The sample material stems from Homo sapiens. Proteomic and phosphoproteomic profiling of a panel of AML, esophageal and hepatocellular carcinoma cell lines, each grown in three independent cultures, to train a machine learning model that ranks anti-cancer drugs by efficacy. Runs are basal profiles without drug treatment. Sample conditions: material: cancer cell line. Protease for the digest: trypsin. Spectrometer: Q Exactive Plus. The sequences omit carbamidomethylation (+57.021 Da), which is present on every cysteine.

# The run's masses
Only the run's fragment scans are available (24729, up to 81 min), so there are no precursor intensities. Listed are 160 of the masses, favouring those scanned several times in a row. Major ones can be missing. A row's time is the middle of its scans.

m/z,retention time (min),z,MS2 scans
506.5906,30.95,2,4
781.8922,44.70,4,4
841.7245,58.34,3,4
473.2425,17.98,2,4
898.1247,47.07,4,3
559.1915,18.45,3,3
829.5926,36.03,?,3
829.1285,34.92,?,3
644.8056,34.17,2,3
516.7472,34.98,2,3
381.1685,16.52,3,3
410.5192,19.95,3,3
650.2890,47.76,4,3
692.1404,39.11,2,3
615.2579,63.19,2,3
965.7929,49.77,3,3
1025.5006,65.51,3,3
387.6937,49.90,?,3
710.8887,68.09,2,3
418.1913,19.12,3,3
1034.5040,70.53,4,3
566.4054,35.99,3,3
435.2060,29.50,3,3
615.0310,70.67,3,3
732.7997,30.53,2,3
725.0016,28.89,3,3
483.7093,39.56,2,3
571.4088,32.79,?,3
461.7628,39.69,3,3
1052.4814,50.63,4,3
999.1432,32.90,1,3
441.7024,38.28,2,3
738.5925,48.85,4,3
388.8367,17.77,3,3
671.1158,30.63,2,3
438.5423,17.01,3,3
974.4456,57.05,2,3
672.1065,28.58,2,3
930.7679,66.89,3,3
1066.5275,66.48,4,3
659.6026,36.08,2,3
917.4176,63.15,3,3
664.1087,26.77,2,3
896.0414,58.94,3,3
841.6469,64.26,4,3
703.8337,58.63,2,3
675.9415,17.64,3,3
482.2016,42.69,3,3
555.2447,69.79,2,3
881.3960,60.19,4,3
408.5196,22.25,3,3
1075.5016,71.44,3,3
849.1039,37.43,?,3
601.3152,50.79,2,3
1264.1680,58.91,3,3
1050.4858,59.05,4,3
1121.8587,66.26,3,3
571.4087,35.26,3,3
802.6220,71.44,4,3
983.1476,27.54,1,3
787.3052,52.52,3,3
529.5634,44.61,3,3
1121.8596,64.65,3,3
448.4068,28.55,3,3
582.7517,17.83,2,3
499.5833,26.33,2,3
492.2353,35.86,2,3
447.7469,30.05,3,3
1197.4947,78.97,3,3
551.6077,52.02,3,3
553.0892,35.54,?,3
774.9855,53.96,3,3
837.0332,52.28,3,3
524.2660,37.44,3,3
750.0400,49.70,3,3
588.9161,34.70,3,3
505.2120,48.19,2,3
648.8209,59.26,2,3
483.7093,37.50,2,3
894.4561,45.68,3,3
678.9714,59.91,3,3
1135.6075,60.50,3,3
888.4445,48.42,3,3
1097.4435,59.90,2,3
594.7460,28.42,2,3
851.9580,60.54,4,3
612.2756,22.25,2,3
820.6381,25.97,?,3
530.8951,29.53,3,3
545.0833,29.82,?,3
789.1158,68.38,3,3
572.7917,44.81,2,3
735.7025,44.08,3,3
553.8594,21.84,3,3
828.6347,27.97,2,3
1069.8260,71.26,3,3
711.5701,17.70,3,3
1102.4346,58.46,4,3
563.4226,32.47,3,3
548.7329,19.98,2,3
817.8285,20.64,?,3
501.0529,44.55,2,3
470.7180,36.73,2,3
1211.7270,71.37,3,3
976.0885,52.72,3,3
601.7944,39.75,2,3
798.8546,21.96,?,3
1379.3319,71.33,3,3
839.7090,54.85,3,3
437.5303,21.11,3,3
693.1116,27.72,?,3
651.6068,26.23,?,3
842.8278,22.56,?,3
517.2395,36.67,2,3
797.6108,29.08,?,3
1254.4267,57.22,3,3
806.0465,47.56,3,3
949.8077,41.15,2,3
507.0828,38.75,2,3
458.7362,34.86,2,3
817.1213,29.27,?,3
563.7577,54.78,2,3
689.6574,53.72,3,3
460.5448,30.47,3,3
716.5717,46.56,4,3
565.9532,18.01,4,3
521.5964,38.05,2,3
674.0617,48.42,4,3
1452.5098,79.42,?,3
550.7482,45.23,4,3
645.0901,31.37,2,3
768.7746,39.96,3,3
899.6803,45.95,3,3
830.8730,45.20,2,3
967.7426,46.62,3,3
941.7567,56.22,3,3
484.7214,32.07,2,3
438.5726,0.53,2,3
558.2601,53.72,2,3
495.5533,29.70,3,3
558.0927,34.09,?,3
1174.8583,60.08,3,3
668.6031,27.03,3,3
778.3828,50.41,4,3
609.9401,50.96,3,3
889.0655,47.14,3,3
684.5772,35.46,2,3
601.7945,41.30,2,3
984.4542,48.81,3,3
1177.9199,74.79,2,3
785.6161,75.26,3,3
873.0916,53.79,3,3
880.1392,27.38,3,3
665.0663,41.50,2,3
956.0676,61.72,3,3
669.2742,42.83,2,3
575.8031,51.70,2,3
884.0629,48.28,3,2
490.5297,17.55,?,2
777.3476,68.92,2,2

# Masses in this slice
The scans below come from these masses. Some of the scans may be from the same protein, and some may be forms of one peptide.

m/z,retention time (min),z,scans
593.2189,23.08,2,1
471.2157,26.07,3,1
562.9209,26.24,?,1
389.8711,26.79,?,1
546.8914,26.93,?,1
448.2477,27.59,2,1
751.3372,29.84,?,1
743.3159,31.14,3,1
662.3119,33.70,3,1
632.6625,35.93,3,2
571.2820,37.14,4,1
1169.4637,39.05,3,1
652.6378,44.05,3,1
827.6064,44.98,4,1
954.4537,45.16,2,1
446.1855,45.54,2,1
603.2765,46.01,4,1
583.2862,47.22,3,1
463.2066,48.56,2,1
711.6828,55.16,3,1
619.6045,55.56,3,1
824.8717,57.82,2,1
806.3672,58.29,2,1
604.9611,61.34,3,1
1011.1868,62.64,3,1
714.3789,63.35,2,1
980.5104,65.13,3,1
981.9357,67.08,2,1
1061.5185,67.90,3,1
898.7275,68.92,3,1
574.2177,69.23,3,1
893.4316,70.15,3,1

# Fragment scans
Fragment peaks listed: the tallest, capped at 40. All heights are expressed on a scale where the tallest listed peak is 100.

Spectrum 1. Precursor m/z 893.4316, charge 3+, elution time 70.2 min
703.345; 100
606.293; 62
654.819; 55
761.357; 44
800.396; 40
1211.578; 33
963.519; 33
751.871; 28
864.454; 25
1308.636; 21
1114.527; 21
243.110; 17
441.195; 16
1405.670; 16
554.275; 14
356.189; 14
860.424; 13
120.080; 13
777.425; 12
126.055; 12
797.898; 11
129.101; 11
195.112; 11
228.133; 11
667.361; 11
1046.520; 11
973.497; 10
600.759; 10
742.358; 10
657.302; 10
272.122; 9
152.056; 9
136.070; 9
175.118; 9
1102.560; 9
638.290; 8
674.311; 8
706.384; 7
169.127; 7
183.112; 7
Labelled peaks:
175.118 → y1 +R
1114.527 → y11
1211.578 → y12 +P
606.293 → y12(2+)
1308.636 → y13 +P
654.819 → y13(2+)
703.345 → y14(2+) +P
751.871 → y15(2+) +P
800.396 → y16(2+) +P
183.112 → b2-98
441.195 → b4-98
554.275 → b5-98
667.361 → b6-98
195.112 → int PP
228.133 → int LN
Match: S(ph)LEEILNSIPPPPPPAMTNEAGAPR - 90%
Source protein: Structural maintenance of chromosomes protein 4 (SMC4, Q9NTJ3)

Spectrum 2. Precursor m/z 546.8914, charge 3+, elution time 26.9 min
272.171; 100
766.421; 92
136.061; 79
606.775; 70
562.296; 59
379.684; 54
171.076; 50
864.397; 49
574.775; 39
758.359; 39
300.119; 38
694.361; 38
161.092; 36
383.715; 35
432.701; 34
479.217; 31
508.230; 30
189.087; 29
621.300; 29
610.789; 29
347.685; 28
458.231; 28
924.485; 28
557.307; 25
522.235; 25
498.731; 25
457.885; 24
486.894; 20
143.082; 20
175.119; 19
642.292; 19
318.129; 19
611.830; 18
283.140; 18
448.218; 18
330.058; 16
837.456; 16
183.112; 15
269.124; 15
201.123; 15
Labelled peaks:
175.119 → y1 +R
522.235 → y4 +EM(ox)A
621.300 → y5 +V
758.359 → y6 +H
379.684 → y6(2+)
606.775 → y10(2+)
642.292 → y11(2+) +A
557.307 → y5-64
694.361 → y6-64
347.685 → y6-64(2+)
574.775 → y10-64(2+)
171.076 → b2-98
300.119 → int TDT-18
318.129 → int TDT
Match: S(ph)TSATDTHHVEM(ox)AR - 45%; else STS(ph)ATDTHHVEM(ox)AR - 45%; else ST(ph)SATDTHHVEM(ox)AR - 10%
Source protein: Branched-chain alpha-ketoacid dehydrogenase kinase (BCKDK, O14874)

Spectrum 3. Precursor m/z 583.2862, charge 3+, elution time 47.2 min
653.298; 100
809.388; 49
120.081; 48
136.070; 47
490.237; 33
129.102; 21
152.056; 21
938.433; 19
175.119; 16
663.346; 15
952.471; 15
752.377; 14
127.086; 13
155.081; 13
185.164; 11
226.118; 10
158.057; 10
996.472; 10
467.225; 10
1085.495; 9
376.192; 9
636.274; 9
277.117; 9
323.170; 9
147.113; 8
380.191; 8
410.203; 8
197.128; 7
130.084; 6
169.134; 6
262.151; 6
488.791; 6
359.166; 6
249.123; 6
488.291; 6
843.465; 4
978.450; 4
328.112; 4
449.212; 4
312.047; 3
Labelled peaks:
175.119 → y1 +R
262.151 → y2 +S
376.192 → y3 +N
490.237 → y4 +N
653.298 → y5 +Y
752.377 → y6 +V
809.388 → y7 +G
938.433 → y8 +E
1085.495 → y9 +F
155.081 → b2 +GP
380.191 → b4 +PQ
467.225 → b5 +S
663.346 → b7 +PV
996.472 → b10 +FEG
359.166 → y3-17
636.274 → y5-17
449.212 → b5-18
127.086 → a2
169.134 → int PV-28
197.128 → int PV
226.118 → int PQ
249.123 → int FE-28
277.117 → int FE
323.170 → int PPQ
410.203 → int PPQS
120.081 → immonium F
Match: GPPQSPVFEGVYNNSR - 99%
Source protein: Ataxin-2-like protein (ATXN2L, Q8WWM7)

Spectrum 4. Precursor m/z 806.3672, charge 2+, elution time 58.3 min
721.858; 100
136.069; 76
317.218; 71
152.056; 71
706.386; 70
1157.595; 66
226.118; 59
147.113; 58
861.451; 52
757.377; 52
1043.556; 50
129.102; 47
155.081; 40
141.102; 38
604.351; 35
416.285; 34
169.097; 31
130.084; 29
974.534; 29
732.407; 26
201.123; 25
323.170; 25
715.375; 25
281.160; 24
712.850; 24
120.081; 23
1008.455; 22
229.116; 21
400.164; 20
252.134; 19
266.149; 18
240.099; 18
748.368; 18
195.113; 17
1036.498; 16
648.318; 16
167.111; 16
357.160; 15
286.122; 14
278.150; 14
Labelled peaks:
147.113 → y1 +K
317.218 → y3 +GL
416.285 → y4 +V
604.351 → y6 +GM
732.407 → y7 +Q
861.451 → y8 +E
974.534 → y9 +L
169.097 → b2 +AP
226.118 → b3 +G
357.160 → b4 +M
129.102 → y1-18
130.084 → y1-17
715.375 → y7-17
1043.556 → y10-98
1157.595 → y11-98
721.858 → y14-98(2+)
141.102 → a2
757.377 → parent-98(2+)
155.081 → int PG
286.122 → int PGM
400.164 → int PGMN
Match: APGMNS(ph)LEQGMVGLK - 99%
Source protein: YTH domain-containing family protein 1 (YTHDF1, Q9BYJ9)

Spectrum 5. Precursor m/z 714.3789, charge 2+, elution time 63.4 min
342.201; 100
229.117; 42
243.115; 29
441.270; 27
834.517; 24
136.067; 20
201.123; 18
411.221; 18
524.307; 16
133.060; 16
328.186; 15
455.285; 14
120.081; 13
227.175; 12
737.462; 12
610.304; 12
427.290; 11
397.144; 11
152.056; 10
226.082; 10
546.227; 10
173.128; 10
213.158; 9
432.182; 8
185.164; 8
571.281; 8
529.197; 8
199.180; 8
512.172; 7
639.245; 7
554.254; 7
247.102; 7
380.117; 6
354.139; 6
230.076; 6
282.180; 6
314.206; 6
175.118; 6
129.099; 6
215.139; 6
Labelled peaks:
133.060 → y1 +N
247.102 → y2 +N
432.182 → y4 +QG
546.227 → y5 +N
229.117 → b2 +ID
342.201 → b3 +L
455.285 → b4 +L
230.076 → y2-17
529.197 → y5-17
201.123 → a2
314.206 → a3
427.290 → a4
185.164 → int LV-28
199.180 → int LL-28
213.158 → int LV
227.175 → int LL
441.270 → int DLLV
Match: IDLLVSLQNQGNN - 99%
Source protein: Nuclear factor of activated T-cells 5 (NFAT5, O94916)

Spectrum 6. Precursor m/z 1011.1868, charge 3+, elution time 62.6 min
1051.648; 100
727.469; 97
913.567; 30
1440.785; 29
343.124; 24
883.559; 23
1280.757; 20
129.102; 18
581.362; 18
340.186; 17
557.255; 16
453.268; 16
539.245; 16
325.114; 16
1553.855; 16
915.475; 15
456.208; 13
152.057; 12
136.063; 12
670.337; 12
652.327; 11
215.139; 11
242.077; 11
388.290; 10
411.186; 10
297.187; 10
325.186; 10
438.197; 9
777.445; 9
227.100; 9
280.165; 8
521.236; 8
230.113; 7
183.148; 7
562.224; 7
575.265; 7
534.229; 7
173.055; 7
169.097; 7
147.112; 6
Labelled peaks:
147.112 → y1 +K
388.290 → y3 +LK
727.469 → y6 +PEI
883.559 → y8 +GV
1051.648 → y10 +PA
1280.757 → y12 +TQ
1440.785 → y13 +C
1553.855 → y14 +L
173.055 → b2 +DG
575.265 → b6
129.102 → y1-18
242.077 → b3-18
343.124 → b4-18
456.208 → b5-18
557.255 → b6-18
670.337 → b7-18
169.097 → int PA
215.139 → int TL
227.100 → int PE
230.113 → int QT
325.186 → int PAGV
340.186 → int PEI
453.268 → int PEIL
562.224 → int PSS(ph)PI
581.362 → int PEILK
Match: DGSTLTLQTPSS(ph)PILCTQPAGVPEILKK - 50%; else DGSTLTLQT(ph)PSSPILCTQPAGVPEILKK - 25%; else DGSTLTLQTPS(ph)SPILCTQPAGVPEILKK - 10%
Source protein: Nuclear factor of activated T-cells 5 (NFAT5, O94916)

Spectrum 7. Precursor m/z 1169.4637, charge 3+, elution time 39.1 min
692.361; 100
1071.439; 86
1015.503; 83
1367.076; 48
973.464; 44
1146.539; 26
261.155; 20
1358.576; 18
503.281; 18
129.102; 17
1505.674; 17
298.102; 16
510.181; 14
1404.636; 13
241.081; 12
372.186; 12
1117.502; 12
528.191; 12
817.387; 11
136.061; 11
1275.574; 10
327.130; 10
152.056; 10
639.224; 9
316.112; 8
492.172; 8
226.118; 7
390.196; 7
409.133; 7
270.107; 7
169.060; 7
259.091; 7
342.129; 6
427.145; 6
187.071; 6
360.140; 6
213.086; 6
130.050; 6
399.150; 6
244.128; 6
Labelled peaks:
261.155 → y2 +NK
390.196 → y3 +E
503.281 → y4 +L
1015.503 → y9
1146.539 → y10 +M
1275.574 → y11 +E
1404.636 → y12 +E
1505.674 → y13 +T
817.387 → y14(2+) +K
187.071 → b2 +EG
316.112 → b3 +E
129.102 → y1-18
244.128 → y2-17
372.186 → y3-18
169.060 → b2-18
298.102 → b3-18
427.145 → b4-18
528.191 → b5-18
327.130 → int PND
342.129 → int EET-18
360.140 → int EET
Match: EGEETEGS(ph)EEDDKENDKTEEMPNDSVLENK - 60%; else EGEET(ph)EGSEEDDKENDKTEEMPNDSVLENK - 30%
Source protein: Nuclear autoantigenic sperm protein (NASP, P49321)

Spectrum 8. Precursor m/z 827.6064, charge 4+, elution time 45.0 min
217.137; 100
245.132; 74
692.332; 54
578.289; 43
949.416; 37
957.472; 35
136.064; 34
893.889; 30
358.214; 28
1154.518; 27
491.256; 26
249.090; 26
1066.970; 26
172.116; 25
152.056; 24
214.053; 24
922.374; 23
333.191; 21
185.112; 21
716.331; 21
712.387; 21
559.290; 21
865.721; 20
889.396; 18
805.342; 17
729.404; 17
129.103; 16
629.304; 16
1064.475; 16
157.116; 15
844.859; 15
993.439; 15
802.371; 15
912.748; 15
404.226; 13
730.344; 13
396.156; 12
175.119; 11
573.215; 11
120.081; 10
Labelled peaks:
175.119 → y1 +R
333.191 → y3 +TG
404.226 → y4 +A
491.256 → y5 +S
578.289 → y6 +S
692.332 → y7 +N
245.132 → b2 +ML
358.214 → b3 +L
1154.518 → y11-98
217.137 → a2
Match: MLLAAGSAASGNNHRDDDTASVT(ph)S(ph)LNSSATGR - 55%; else MLLAAGSAASGNNHRDDDTAS(ph)VTS(ph)LNSSATGR - 10%; else MLLAAGSAASGNNHRDDDTAS(ph)VT(ph)SLNSSATGR - 5%; else something unlisted - 30%
Source protein: Transcription initiation factor TFIID subunit 1 (TAF1, P21675), if the peptide is right

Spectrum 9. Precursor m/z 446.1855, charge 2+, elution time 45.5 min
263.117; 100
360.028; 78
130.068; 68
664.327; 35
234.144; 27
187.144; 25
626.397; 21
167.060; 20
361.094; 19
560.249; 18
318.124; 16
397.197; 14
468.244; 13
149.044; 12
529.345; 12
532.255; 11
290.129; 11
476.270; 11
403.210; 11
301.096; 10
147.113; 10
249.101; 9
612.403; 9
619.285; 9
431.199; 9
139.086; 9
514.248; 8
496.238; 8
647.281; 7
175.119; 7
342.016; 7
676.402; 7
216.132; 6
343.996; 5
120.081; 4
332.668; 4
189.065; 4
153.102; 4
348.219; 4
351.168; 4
Labelled peaks: none
Match: no peptide assigned

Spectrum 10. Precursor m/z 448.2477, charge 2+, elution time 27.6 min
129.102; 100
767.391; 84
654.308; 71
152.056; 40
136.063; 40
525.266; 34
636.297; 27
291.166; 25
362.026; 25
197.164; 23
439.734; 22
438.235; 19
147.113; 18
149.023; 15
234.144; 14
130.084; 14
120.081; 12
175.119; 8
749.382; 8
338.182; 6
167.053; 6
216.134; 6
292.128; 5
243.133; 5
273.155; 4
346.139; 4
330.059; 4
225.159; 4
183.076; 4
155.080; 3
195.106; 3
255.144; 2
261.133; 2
Labelled peaks:
147.113 → y1 +K
234.144 → y2 +S
291.166 → y3 +G
438.235 → y4 +F
525.266 → y5 +S
654.308 → y6 +E
767.391 → y7 +I
749.382 → b7
129.102 → y1-18
130.084 → y1-17
216.134 → y2-18
273.155 → y3-18
636.297 → y6-18
225.159 → b2-17
439.734 → parent-17(2+)
243.133 → int IE
292.128 → int SFG
120.081 → immonium F
Match: KIESFGSK - 99%
Source protein: Peptidyl-prolyl cis-trans isomerase F, mitochondrial (PPIF, P30405)

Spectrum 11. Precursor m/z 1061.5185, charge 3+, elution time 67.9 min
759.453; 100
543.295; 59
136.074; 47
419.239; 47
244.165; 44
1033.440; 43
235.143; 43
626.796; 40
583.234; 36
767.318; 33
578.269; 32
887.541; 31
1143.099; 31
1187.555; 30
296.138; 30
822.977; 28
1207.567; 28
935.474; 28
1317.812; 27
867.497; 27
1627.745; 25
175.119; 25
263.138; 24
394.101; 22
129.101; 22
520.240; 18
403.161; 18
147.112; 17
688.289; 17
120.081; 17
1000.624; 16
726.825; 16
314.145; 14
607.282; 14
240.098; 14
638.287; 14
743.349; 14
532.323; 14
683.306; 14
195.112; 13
Labelled peaks:
175.119 → y1 +R
759.453 → y6
887.541 → y7 +K
1000.624 → y8 +L
1317.812 → y11 +GFL
822.977 → y14(2+) +PTE
263.138 → b2 +YV
520.240 → b4 +EQ
683.306 → b5 +Y
235.143 → a2
120.081 → immonium F
136.074 → immonium Y
Match: YVEQYVGTEGASSS(ph)PTEGFLLKPVFLQR - 50%; else YVEQYVGTEGASS(ph)SPTEGFLLKPVFLQR - 15%; else YVEQYVGTEGAS(ph)SSPTEGFLLKPVFLQR - 10%; else YVEQYVGT(ph)EGASSSPTEGFLLKPVFLQR - 5%
Source protein: Paired amphipathic helix protein Sin3b (SIN3B, O75182)

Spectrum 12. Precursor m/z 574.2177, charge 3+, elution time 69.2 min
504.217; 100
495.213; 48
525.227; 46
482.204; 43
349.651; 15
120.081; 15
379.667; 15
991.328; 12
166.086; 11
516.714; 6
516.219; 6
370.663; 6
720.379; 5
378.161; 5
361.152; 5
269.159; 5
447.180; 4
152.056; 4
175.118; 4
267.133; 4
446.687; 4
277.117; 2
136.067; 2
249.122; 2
Labelled peaks: none
Match: no peptide assigned

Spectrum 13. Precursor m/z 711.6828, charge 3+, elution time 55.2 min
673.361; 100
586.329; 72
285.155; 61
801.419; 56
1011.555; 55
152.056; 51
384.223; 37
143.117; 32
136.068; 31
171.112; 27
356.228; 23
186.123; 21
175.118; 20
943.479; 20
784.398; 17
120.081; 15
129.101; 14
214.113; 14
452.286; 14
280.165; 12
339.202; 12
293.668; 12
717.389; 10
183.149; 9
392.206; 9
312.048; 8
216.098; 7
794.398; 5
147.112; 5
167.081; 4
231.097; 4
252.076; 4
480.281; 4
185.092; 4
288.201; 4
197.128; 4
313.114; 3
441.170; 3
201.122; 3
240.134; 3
Labelled peaks:
175.118 → y1 +R
288.201 → y2 +L
586.329 → y5 +PSN
293.668 → y5(2+)
673.361 → y6 +S
801.419 → y7 +Q
1011.555 → y9 +PL
171.112 → b2 +GL
285.155 → b3 +N
384.223 → b4 +V
784.398 → y7-17
392.206 → y7-18(2+)
480.281 → b5-17
143.117 → a2
356.228 → a4
167.081 → int SP-18
185.092 → int SP
216.098 → int QS
339.202 → int PLQ
Match: GLNVIGASDQS(ph)PLQSPSNLR - 80%; else GLNVIGAS(ph)DQSPLQSPSNLR - 10%
Source protein: Pleckstrin homology domain-containing family A member 5 (PLEKHA5, Q9HAU0)

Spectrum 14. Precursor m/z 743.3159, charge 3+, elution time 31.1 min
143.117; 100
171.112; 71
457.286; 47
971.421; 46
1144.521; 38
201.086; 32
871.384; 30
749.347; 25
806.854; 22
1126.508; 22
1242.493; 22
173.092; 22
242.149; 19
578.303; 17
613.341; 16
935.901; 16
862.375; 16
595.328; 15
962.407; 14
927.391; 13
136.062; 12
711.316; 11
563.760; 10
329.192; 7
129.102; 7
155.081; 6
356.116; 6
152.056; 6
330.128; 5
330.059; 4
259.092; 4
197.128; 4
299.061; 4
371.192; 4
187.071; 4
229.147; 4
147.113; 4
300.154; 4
Labelled peaks:
147.113 → y1 +K
457.286 → y4 +PGR
229.147 → y4(2+)
711.316 → y6 +SS(ph)
927.391 → y8 +TD
1242.493 → y11 +GEE
171.112 → b2 +AV
242.149 → b3 +A
371.192 → b4 +E
129.102 → y1-18
613.341 → y6-98
1144.521 → y11-98
143.117 → a2
155.081 → int PG
173.092 → int AE-28
187.071 → int GE
201.086 → int AE
259.092 → int EE
300.154 → int VAE
330.128 → int AEE
Match: AVAEEDNGSIGEETDSS(ph)PGRK - 85%; else AVAEEDNGSIGEETDS(ph)SPGRK - 5%
Source protein: Stromal interaction molecule 1 (STIM1, Q13586)

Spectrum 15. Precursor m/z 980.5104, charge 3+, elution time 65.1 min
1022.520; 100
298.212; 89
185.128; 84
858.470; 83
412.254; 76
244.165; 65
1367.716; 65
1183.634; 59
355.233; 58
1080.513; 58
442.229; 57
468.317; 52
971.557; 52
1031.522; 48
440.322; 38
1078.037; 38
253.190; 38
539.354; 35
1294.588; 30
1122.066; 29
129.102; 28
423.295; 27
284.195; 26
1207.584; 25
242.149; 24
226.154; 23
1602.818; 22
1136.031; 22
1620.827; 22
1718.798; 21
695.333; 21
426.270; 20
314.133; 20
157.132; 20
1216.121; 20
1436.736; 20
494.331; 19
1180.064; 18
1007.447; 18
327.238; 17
Labelled peaks:
244.165 → y2 +PK
412.254 → y4 +PA
858.470 → y8
971.557 → y9 +L
1183.634 → y11 +PD
1367.716 → y13 +PS
1718.798 → y16 +PSS(ph)
1080.513 → y20(2+)
1180.064 → y22(2+) +AQ
185.128 → b2 +LA
298.212 → b3 +L
468.317 → b5 +LG
129.102 → y1-18
226.154 → y2-18
1436.736 → y14-98
1620.827 → y16-98
1031.522 → y20-98(2+)
1136.031 → y21-17(2+)
1216.121 → y24-98(2+)
157.132 → a2
440.322 → a5
242.149 → int GLA
284.195 → int LLG
314.133 → int PSE
355.233 → int ALLG
442.229 → int PSEK
Match: LALLGLAQPSEKPSS(ph)PSPDLPFTTPAPK - 90%; else LALLGLAQPSEKPS(ph)SPSPDLPFTTPAPK - 5%
Source protein: Cyanocobalamin reductase / alkylcobalamin dealkylase (MMACHC, Q9Y4U1)

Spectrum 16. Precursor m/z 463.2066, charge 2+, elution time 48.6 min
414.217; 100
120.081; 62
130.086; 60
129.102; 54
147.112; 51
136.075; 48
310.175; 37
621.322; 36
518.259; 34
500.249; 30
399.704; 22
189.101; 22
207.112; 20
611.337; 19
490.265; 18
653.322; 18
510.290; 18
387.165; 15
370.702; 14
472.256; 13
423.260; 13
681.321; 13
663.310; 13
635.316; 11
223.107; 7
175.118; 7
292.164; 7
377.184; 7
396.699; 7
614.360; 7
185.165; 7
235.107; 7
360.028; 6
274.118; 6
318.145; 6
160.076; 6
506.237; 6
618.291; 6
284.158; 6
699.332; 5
Labelled peaks:
147.112 → y1 +K
310.175 → y2 +Y
423.260 → y3 +L
510.290 → y4 +S
611.337 → y5 +T
129.102 → y1-18
130.086 → y1-17
292.164 → y2-18
370.702 → y6-18(2+)
318.145 → b3-98
518.259 → b5-98
681.321 → b6-98
414.217 → parent-98(2+)
120.081 → immonium F
136.075 → immonium Y
Match: S(ph)FTSLYK - 95%
Source protein: Centrosomal protein of 170 kDa (CEP170, Q5SW79)

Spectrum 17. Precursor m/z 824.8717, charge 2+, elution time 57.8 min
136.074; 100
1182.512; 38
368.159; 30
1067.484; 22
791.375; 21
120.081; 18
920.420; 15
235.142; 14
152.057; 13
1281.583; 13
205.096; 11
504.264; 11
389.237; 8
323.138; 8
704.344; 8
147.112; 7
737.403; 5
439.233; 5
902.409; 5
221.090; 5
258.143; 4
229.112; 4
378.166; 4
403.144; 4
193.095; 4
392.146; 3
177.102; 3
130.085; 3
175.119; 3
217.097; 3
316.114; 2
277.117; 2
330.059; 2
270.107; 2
Labelled peaks:
147.112 → y1 +K
389.237 → y3 +LE
504.264 → y4 +D
704.344 → y6 +AE
791.375 → y7 +S
920.420 → y8 +E
1067.484 → y9 +F
1182.512 → y10 +D
1281.583 → y11 +V
205.096 → b2 +FG
368.159 → b3 +Y
130.085 → y1-17
258.143 → y2-18
902.409 → y8-18
177.102 → a2
193.095 → int GY-28
221.090 → int GY
277.117 → int FE
316.114 → int AED
378.166 → int YVD
392.146 → int DFE
403.144 → int SAED
120.081 → immonium F
136.074 → immonium Y
Match: FGYVDFESAEDLEK - 99%
Source protein: Nucleolin (NCL, P19338)

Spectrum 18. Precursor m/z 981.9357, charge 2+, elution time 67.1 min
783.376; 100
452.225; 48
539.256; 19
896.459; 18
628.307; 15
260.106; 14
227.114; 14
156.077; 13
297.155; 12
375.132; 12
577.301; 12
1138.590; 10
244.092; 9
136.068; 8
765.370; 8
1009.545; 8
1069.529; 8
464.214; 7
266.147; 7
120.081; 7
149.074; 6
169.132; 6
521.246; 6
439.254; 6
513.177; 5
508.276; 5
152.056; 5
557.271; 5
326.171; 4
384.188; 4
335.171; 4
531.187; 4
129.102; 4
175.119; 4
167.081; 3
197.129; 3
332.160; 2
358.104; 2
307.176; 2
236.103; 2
Labelled peaks:
156.077 → y1 +H
227.114 → y2 +A
452.225 → y4 +PQ
539.256 → y5 +S
783.376 → y7 +PF
896.459 → y8 +L
1009.545 → y9 +L
1138.590 → y10 +E
260.106 → b2 +MQ
375.132 → b3 +D
521.246 → y5-18
765.370 → y7-18
358.104 → b3-17
531.187 → b5-98
169.132 → int PV-28
197.129 → int PV
244.092 → int QD
297.155 → int PQA
326.171 → int PVE
332.160 → int PFS
384.188 → int SPQA
439.254 → int PVEL
557.271 → int PFSPQ
628.307 → int PFSPQA
120.081 → immonium F
Match: MQDSS(ph)PVELLPFSPQAH - 90%; else MQDS(ph)SPVELLPFSPQAH - 10%
Source protein: Uncharacterized protein C15orf39 (C15orf39, Q6ZRI6)

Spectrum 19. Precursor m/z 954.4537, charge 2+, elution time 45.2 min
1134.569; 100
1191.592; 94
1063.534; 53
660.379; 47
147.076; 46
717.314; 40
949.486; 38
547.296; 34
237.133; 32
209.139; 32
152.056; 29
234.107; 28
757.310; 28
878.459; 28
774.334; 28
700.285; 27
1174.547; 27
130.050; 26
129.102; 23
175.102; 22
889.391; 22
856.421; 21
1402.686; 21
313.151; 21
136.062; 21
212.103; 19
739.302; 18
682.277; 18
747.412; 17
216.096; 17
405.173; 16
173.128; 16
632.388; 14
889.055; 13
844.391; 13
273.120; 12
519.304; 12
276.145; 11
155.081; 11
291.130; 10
Labelled peaks:
147.076 → y1 +Q
234.107 → y2 +S
291.130 → y3 +G
405.173 → y4 +N
717.314 → y7 +PNT
774.334 → y8 +G
237.133 → b2 +HV
547.296 → b6
660.379 → b7 +L
747.412 → b8 +S
878.459 → b9 +M
949.486 → b10 +A
1063.534 → b11 +N
1134.569 → b12 +A
1191.592 → b13 +G
1402.686 → b15 +PN
130.050 → y1-17
216.096 → y2-18
273.120 → y3-18
700.285 → y7-17
757.310 → y8-17
276.145 → b3-18
209.139 → a2
519.304 → a6
632.388 → a7
155.081 → int GP
212.103 → int PN
313.151 → int PNT
Match: HVGPGVLSMANAGPNTNGSQ - 99%
Source protein: Peptidyl-prolyl cis-trans isomerase F, mitochondrial (PPIF, P30405)

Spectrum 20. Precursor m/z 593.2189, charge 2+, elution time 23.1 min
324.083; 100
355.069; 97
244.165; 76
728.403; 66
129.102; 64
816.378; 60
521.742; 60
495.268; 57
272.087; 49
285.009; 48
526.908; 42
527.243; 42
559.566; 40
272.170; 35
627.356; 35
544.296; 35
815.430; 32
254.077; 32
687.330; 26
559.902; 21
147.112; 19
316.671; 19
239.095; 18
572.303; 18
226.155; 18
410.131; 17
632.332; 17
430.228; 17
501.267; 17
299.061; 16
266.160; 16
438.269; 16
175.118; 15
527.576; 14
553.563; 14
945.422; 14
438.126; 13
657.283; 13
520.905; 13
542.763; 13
Labelled peaks:
147.112 → y1 +K
244.165 → y2 +P
430.228 → y4 +GE
501.267 → y5 +A
572.303 → y6 +A
687.330 → y7 +D
816.378 → y8 +E
129.102 → y1-18
226.155 → y2-18
272.087 → b3-98
Match: SS(ph)DEDAAGEPK - 50%; else S(ph)SDEDAAGEPK - 45%
Source protein: DNA-directed RNA polymerase III subunit RPC3 (POLR3C, Q9BUI4)

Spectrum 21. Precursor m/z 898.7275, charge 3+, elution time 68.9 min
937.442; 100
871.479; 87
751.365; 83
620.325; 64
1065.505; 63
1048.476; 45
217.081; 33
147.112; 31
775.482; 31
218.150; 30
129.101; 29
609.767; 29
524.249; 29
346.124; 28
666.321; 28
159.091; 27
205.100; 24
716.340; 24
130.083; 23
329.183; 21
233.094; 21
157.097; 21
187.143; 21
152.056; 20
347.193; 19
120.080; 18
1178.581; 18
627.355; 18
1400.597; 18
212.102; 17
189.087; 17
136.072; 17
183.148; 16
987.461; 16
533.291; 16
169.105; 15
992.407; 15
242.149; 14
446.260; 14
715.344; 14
Labelled peaks:
147.112 → y1 +K
218.150 → y2 +A
347.193 → y3 +E
446.260 → y4 +V
533.291 → y5 +S
620.325 → y6 +S
751.365 → y7 +M
937.442 → y8 +W
1065.505 → y9 +Q
1178.581 → y10 +I
233.094 → b2 +TM
129.101 → y1-18
329.183 → y3-18
1048.476 → y9-17
524.249 → y9-18(2+)
205.100 → a2
242.149 → int IQ
159.091 → immonium W
Match: TMTS(ph)EIASQEEGATIQWMSSVEAK - 60%; else TMT(ph)SEIASQEEGATIQWMSSVEAK - 25%; else TMTSEIAS(ph)QEEGATIQWMSSVEAK - 10%
Source protein: Probable ATP-dependent RNA helicase DDX52 (DDX52, Q9Y2R4)

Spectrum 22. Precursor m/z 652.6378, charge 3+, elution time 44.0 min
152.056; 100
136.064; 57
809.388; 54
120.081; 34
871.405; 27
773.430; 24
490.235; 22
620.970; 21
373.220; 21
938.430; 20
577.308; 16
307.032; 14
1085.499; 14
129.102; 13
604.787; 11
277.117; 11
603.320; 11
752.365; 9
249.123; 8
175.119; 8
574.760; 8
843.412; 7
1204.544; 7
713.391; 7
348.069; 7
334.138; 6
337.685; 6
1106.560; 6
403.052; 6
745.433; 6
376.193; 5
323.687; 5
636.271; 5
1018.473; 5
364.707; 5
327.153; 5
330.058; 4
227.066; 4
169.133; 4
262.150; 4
Relative to scan 3, this peptide measures about 208.05 Da heavier. The peaks in common include scan 3's y1, y2, y3, y4, y6, y7, y8 and y9. Shifted by that mass: that scan's b7 to 871.405 (b8 here), b10 to 1204.544 (b11 here).
Labelled peaks:
175.119 → y1 +R
262.150 → y2 +S
376.193 → y3 +N
490.235 → y4 +N
327.153 → y5(2+) +Y
752.365 → y6 +V
809.388 → y7 +G
938.430 → y8 +E
1085.499 → y9 +F
871.405 → b8
1018.473 → b9 +F
1204.544 → b11 +EG
636.271 → y5-17
577.308 → b6-98
337.685 → b7-98(2+)
773.430 → b8-98
1106.560 → b11-98
603.320 → b12-98(2+)
843.412 → a8
249.123 → int FE-28
277.117 → int FE
334.138 → int FEG
120.081 → immonium F
Match: KGPPQS(ph)PVFEGVYNNSR - 99%
Source protein: Ataxin-2-like protein (ATXN2L, Q8WWM7)

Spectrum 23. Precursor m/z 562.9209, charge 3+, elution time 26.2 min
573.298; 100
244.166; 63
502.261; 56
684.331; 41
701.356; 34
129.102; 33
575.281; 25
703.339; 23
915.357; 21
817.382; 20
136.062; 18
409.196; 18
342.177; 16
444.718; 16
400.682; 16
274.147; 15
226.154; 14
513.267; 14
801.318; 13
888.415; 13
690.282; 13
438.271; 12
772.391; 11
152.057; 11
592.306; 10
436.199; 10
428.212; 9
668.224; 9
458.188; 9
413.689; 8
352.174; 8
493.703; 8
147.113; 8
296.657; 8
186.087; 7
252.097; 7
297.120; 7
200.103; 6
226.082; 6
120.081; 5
Labelled peaks:
147.113 → y1 +K
244.166 → y2 +P
502.261 → y5 +GSN
573.298 → y6 +A
701.356 → y7 +Q
772.391 → y8 +A
801.318 → b6
915.357 → b7 +N
458.188 → b7(2+)
493.703 → b8(2+) +A
129.102 → y1-18
226.154 → y2-18
684.331 → y7-17
342.177 → y7-18(2+)
428.212 → b4-98
575.281 → b5-98
703.339 → b6-98
352.174 → b6-98(2+)
817.382 → b7-98
409.196 → b7-98(2+)
888.415 → b8-98
444.718 → b8-98(2+)
186.087 → int NA
200.103 → int AQ
120.081 → immonium F
Match: KTES(ph)FQNAQAGSNPK - 60%; else KT(ph)ESFQNAQAGSNPK - 40%
Source protein: A-kinase anchor protein 1, mitochondrial (AKAP1, Q92667)

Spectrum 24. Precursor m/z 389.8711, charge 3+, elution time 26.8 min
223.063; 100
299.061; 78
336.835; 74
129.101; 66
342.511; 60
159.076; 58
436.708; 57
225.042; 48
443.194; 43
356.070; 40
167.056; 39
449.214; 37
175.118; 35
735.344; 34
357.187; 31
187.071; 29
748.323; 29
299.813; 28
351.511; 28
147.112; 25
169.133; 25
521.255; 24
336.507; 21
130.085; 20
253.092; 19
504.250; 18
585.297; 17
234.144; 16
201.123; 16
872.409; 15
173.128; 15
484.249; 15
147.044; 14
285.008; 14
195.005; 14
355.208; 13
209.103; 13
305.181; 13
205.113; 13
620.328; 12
Labelled peaks:
147.112 → y1 +K
234.144 → y2 +S
305.181 → y3 +A
521.255 → y5 +TD
620.328 → y6 +V
735.344 → y7 +D
872.409 → y8 +H
436.708 → y8(2+)
129.101 → y1-18
130.085 → y1-17
169.133 → a2
Match: VPVHDVTDASK - 99%
Source protein: Filamin-A (FLNA, P21333)

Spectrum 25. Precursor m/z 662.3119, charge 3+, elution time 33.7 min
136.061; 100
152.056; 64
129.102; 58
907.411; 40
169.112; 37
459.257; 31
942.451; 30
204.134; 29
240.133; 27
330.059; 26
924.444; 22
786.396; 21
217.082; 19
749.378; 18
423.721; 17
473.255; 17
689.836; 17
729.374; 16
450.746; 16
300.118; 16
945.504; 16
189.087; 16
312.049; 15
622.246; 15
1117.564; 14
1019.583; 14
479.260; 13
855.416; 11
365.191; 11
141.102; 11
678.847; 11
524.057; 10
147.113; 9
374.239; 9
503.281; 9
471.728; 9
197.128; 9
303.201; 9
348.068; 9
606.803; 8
Labelled peaks:
147.113 → y1 +K
204.134 → y2 +G
303.201 → y3 +V
374.239 → y4 +A
503.281 → y5 +E
729.374 → y7 +PE
365.191 → y7(2+)
786.396 → y8 +G
749.378 → b6
423.721 → b7(2+) +P
945.504 → b8 +V
473.255 → b8(2+)
129.102 → y1-18
855.416 → y9-98
942.451 → y10-98
471.728 → y10-98(2+)
Match: KFSKEEPVSS(ph)GPEEAVGK - 75%; else KFSKEEPVS(ph)SGPEEAVGK - 20%
Source protein: Nucleolar protein 56 (NOP56, O00567)

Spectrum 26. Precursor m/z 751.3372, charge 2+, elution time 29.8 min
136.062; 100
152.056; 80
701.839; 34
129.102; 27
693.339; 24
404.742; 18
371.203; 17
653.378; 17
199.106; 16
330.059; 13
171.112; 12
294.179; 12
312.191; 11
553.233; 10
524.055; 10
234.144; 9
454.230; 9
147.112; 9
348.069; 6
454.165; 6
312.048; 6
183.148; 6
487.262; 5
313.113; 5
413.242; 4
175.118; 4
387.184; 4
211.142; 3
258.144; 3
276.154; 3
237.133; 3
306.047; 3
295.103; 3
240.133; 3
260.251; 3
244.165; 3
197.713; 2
Labelled peaks:
147.112 → y1 +K
234.144 → y2 +S
371.203 → y3 +H
199.106 → b2 +TP
312.191 → b3 +L
413.242 → b4 +T
129.102 → y1-18
294.179 → b3-18
171.112 → a2
Match: TPLTS(ph)ADEHVHSK - 85%; else TPLT(ph)SADEHVHSK - 10%
Source protein: Centrosomal protein of 170 kDa (CEP170, Q5SW79)

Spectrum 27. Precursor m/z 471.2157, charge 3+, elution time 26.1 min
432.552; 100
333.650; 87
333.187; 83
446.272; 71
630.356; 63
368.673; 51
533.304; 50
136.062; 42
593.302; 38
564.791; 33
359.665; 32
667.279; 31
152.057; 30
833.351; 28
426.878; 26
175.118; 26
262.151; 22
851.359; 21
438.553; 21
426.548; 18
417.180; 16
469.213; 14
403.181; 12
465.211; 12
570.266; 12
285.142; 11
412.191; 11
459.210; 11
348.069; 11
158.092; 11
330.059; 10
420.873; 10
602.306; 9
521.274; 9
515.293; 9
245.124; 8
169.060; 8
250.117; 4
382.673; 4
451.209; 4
Labelled peaks:
175.118 → y1 +R
262.151 → y2 +S
333.187 → y3 +A
446.272 → y4 +L
533.304 → y5 +S
630.356 → y6 +P
570.266 → y10(2+)
515.293 → y5-18
521.274 → y10-98(2+)
564.791 → y11-98(2+)
593.302 → y12-98(2+)
169.060 → b2-17
469.213 → b5-17
158.092 → a2
245.124 → a3
438.553 → parent-98(3+)
465.211 → parent-18(3+)
Match: QGSGRES(ph)PSLASR - 99%
Source protein: Ataxin-2-like protein (ATXN2L, Q8WWM7)

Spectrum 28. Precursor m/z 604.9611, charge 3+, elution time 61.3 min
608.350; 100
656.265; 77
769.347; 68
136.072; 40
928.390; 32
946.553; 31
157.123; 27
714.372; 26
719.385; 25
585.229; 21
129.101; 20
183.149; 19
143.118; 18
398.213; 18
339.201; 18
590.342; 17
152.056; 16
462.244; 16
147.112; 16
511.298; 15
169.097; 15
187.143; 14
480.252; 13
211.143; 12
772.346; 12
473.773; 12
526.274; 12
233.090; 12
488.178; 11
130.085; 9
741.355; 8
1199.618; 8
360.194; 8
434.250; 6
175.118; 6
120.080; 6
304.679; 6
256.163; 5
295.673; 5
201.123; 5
Labelled peaks:
147.112 → y1 +K
398.213 → y4 +GGH
511.298 → y5 +L
608.350 → y6 +P
304.679 → y6(2+)
946.553 → y9 +PLQ
473.773 → y9(2+)
129.101 → y1-18
130.085 → y1-17
719.385 → y7-17
360.194 → y7-17(2+)
488.178 → b5-98
585.229 → b6-98
656.265 → b7-98
769.347 → b8-98
169.097 → int PA
183.149 → int LP-28
211.143 → int LP
339.201 → int PLQ
462.244 → int PLGGH
Match: (pyro)-QGSYS(ph)PALPLQPLGGHK - 90%; else (pyro)-QGS(ph)YSPALPLQPLGGHK - 10%
Source protein: Uncharacterized protein C15orf39 (C15orf39, Q6ZRI6)

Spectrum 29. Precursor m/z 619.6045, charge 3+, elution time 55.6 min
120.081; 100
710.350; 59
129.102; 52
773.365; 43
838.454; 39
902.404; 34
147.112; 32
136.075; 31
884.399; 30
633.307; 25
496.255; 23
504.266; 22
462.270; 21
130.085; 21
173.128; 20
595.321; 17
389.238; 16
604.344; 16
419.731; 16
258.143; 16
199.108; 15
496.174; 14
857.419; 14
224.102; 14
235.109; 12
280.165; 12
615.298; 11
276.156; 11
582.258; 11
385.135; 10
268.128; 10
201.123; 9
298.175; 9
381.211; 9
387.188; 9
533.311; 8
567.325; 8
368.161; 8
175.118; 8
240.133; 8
Against scan 17, the neutral mass is about 208.06 Da heavier. The peaks in common include that scan's y1, y3 and y4.
Labelled peaks:
147.112 → y1 +K
276.156 → y2 +E
389.238 → y3 +L
504.266 → y4 +D
633.307 → y5 +E
496.255 → b4
595.321 → b5 +V
710.350 → b6 +D
857.419 → b7 +F
129.102 → y1-18
130.085 → y1-17
258.143 → y2-18
615.298 → y5-18
773.365 → y7-98
387.188 → y7-98(2+)
902.404 → y8-98
567.325 → a5
368.161 → int FGY
120.081 → immonium F
136.075 → immonium Y
Match: KFGYVDFES(ph)AEDLEK - 99%
Source protein: Nucleolin (NCL, P19338)

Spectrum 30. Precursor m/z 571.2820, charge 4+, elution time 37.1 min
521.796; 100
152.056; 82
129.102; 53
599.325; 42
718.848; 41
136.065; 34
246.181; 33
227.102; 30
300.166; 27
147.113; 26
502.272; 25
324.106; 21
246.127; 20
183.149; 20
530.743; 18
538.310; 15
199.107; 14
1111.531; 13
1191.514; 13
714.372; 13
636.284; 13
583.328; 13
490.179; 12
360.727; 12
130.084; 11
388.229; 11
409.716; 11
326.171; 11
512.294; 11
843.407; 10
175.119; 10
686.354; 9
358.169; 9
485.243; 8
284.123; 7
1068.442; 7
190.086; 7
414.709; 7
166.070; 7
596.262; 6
Labelled peaks:
147.113 → y1 +K
246.181 → y2 +V
1111.531 → y9
718.848 → y12(2+) +PEV
324.106 → b2 +RS(ph)
636.284 → b5 +PSK
129.102 → y1-18
130.084 → y1-17
490.179 → b4-18
538.310 → b5-98
358.169 → b6-18(2+)
414.709 → b7-18(2+)
326.171 → int PEV
Match: RS(ph)PSKPLPEVTDEYKNDVK - 85%; else something unlisted - 15%
Source protein: Lupus La protein (SSB, P05455)

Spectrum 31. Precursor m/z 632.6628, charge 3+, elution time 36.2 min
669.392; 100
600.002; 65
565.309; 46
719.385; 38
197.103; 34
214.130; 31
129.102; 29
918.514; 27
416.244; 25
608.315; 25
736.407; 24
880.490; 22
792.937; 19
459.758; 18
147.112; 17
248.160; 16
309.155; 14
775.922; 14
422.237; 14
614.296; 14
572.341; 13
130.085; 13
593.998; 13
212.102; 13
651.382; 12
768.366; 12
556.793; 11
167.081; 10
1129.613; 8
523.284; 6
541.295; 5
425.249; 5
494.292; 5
Labelled peaks:
147.112 → y1 +K
248.160 → y2 +T
572.341 → y5 +PNL
669.392 → y6 +P
880.490 → y8 +PN
214.130 → b2 +GR
608.315 → b6
736.407 → b7 +K
425.249 → b8(2+) +L
614.296 → b11(2+) +S(ph)PN
768.366 → b14(2+) +PPN
129.102 → y1-18
130.085 → y1-17
651.382 → y6-18
792.937 → y15-98(2+)
197.103 → b2-17
719.385 → b7-17
416.244 → b8-18(2+)
918.514 → b9-98
459.758 → b9-98(2+)
1129.613 → b11-98
565.309 → b11-98(2+)
775.922 → b15-98(2+)
600.002 → parent-98(3+)
212.102 → int PN
309.155 → int PNP
422.237 → int PPNL
523.284 → int PPAEK
Match: GRPPAEKLS(ph)PNPPNLTK - 99%
Source protein: SWI/SNF-related matrix-associated actin-dependent regulator of chromatin subfamily A member 4 (SMARCA4, P51532)

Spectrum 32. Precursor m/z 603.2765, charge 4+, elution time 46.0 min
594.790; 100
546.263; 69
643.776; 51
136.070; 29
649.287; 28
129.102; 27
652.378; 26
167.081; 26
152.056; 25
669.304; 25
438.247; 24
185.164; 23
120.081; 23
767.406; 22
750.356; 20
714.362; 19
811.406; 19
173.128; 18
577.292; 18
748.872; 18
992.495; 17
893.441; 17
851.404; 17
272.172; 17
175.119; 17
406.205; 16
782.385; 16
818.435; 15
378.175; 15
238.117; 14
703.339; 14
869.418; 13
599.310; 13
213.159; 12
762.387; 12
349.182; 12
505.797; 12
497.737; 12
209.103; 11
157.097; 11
Labelled peaks:
175.119 → y1 +R
349.182 → y3 +SS
577.292 → y5 +LD
811.406 → y7 +PH
406.205 → y7(2+)
643.776 → y12(2+)
209.103 → b2 +AH
669.304 → b6
782.385 → b7 +L
869.418 → b8 +S
497.737 → y10-98(2+)
546.263 → y11-98(2+)
594.790 → y12-98(2+)
851.404 → b8-18
Match: AHSLMELSPSAPPGGS(ph)PHLDSSR - 99%
Source protein: Stromal interaction molecule 1 (STIM1, Q13586)

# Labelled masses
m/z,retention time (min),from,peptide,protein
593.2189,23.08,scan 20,SS(ph)DEDAAGEPK (site uncertain),POLR3C
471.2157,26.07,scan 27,QGSGRES(ph)PSLASR,ATXN2L
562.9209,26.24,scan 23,KTES(ph)FQNAQAGSNPK (site uncertain),AKAP1
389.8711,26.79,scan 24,VPVHDVTDASK,FLNA
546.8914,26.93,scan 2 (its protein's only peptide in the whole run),S(ph)TSATDTHHVEM(ox)AR (site uncertain),BCKDK (rests on one peptide)
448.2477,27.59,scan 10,KIESFGSK,PPIF
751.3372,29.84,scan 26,TPLTS(ph)ADEHVHSK (site uncertain),CEP170
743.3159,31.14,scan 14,AVAEEDNGSIGEETDSS(ph)PGRK (site uncertain),STIM1
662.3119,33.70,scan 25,KFSKEEPVSS(ph)GPEEAVGK (site uncertain),NOP56
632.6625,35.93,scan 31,GRPPAEKLS(ph)PNPPNLTK,SMARCA4
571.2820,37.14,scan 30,RS(ph)PSKPLPEVTDEYKNDVK,SSB
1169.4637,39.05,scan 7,EGEETEGS(ph)EEDDKENDKTEEMPNDSVLENK (site uncertain),NASP
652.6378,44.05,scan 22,KGPPQS(ph)PVFEGVYNNSR,ATXN2L
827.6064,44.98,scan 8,MLLAAGSAASGNNHRDDDTASVT(ph)S(ph)LNSSATGR (uncertain),"TAF1, if the peptide is right"
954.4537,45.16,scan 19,HVGPGVLSMANAGPNTNGSQ,PPIF
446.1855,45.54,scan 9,unknown,-
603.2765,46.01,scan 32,AHSLMELSPSAPPGGS(ph)PHLDSSR,STIM1
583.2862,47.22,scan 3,GPPQSPVFEGVYNNSR,ATXN2L
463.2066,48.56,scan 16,S(ph)FTSLYK,CEP170
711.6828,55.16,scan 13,GLNVIGASDQS(ph)PLQSPSNLR (site uncertain),PLEKHA5
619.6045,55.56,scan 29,KFGYVDFES(ph)AEDLEK,NCL
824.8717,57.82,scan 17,FGYVDFESAEDLEK,NCL
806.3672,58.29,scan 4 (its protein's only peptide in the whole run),APGMNS(ph)LEQGMVGLK,YTHDF1 (rests on one peptide)
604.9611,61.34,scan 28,(pyro)-QGSYS(ph)PALPLQPLGGHK (site uncertain),C15orf39
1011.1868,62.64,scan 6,DGSTLTLQTPSS(ph)PILCTQPAGVPEILKK (site uncertain),NFAT5
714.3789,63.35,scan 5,IDLLVSLQNQGNN,NFAT5
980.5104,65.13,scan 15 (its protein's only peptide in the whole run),LALLGLAQPSEKPSS(ph)PSPDLPFTTPAPK (site uncertain),MMACHC (rests on one peptide)
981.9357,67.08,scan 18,MQDSS(ph)PVELLPFSPQAH (site uncertain),C15orf39
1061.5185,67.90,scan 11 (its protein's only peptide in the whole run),YVEQYVGTEGASSS(ph)PTEGFLLKPVFLQR (site uncertain),SIN3B (rests on one peptide)
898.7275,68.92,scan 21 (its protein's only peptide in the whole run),TMTS(ph)EIASQEEGATIQWMSSVEAK (site uncertain),DDX52 (rests on one peptide)
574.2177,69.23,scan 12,unknown,-
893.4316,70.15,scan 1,S(ph)LEEILNSIPPPPPPAMTNEAGAPR,SMC4

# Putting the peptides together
- Scans 3, 22 and 27: 3 peptides of Ataxin-2-like protein (ATXN2L, Q8WWM7). These scans cover residues 106-122 and 333-345 of its 1075 residues.
- Scans 5 and 6: 2 peptides of Nuclear factor of activated T-cells 5 (NFAT5, O94916). These scans cover residues 423-450 and 1514-1526 of its 1531 residues.
- Scans 10 and 19: 2 peptides of Peptidyl-prolyl cis-trans isomerase F, mitochondrial (PPIF, P30405). These scans cover residues 134-153 and 183-190 of its 207 residues.
- Scans 14 and 32: 2 peptides of Stromal interaction molecule 1 (STIM1, Q13586). These scans cover residues 593-615 and 652-672 of its 685 residues.
- Scans 16 and 26: 2 peptides of Centrosomal protein of 170 kDa (CEP170, Q5SW79). These scans cover residues 958-964 and 1055-1067 of its 1584 residues.
- Scans 17 and 29: 2 peptides of Nucleolin (NCL, P19338). These scans cover residues 348-362 of its 710 residues.
- Scans 18 and 28: 2 peptides of Uncharacterized protein C15orf39 (C15orf39, Q6ZRI6). These scans cover residues 104-120 and 295-311 of its 1047 residues.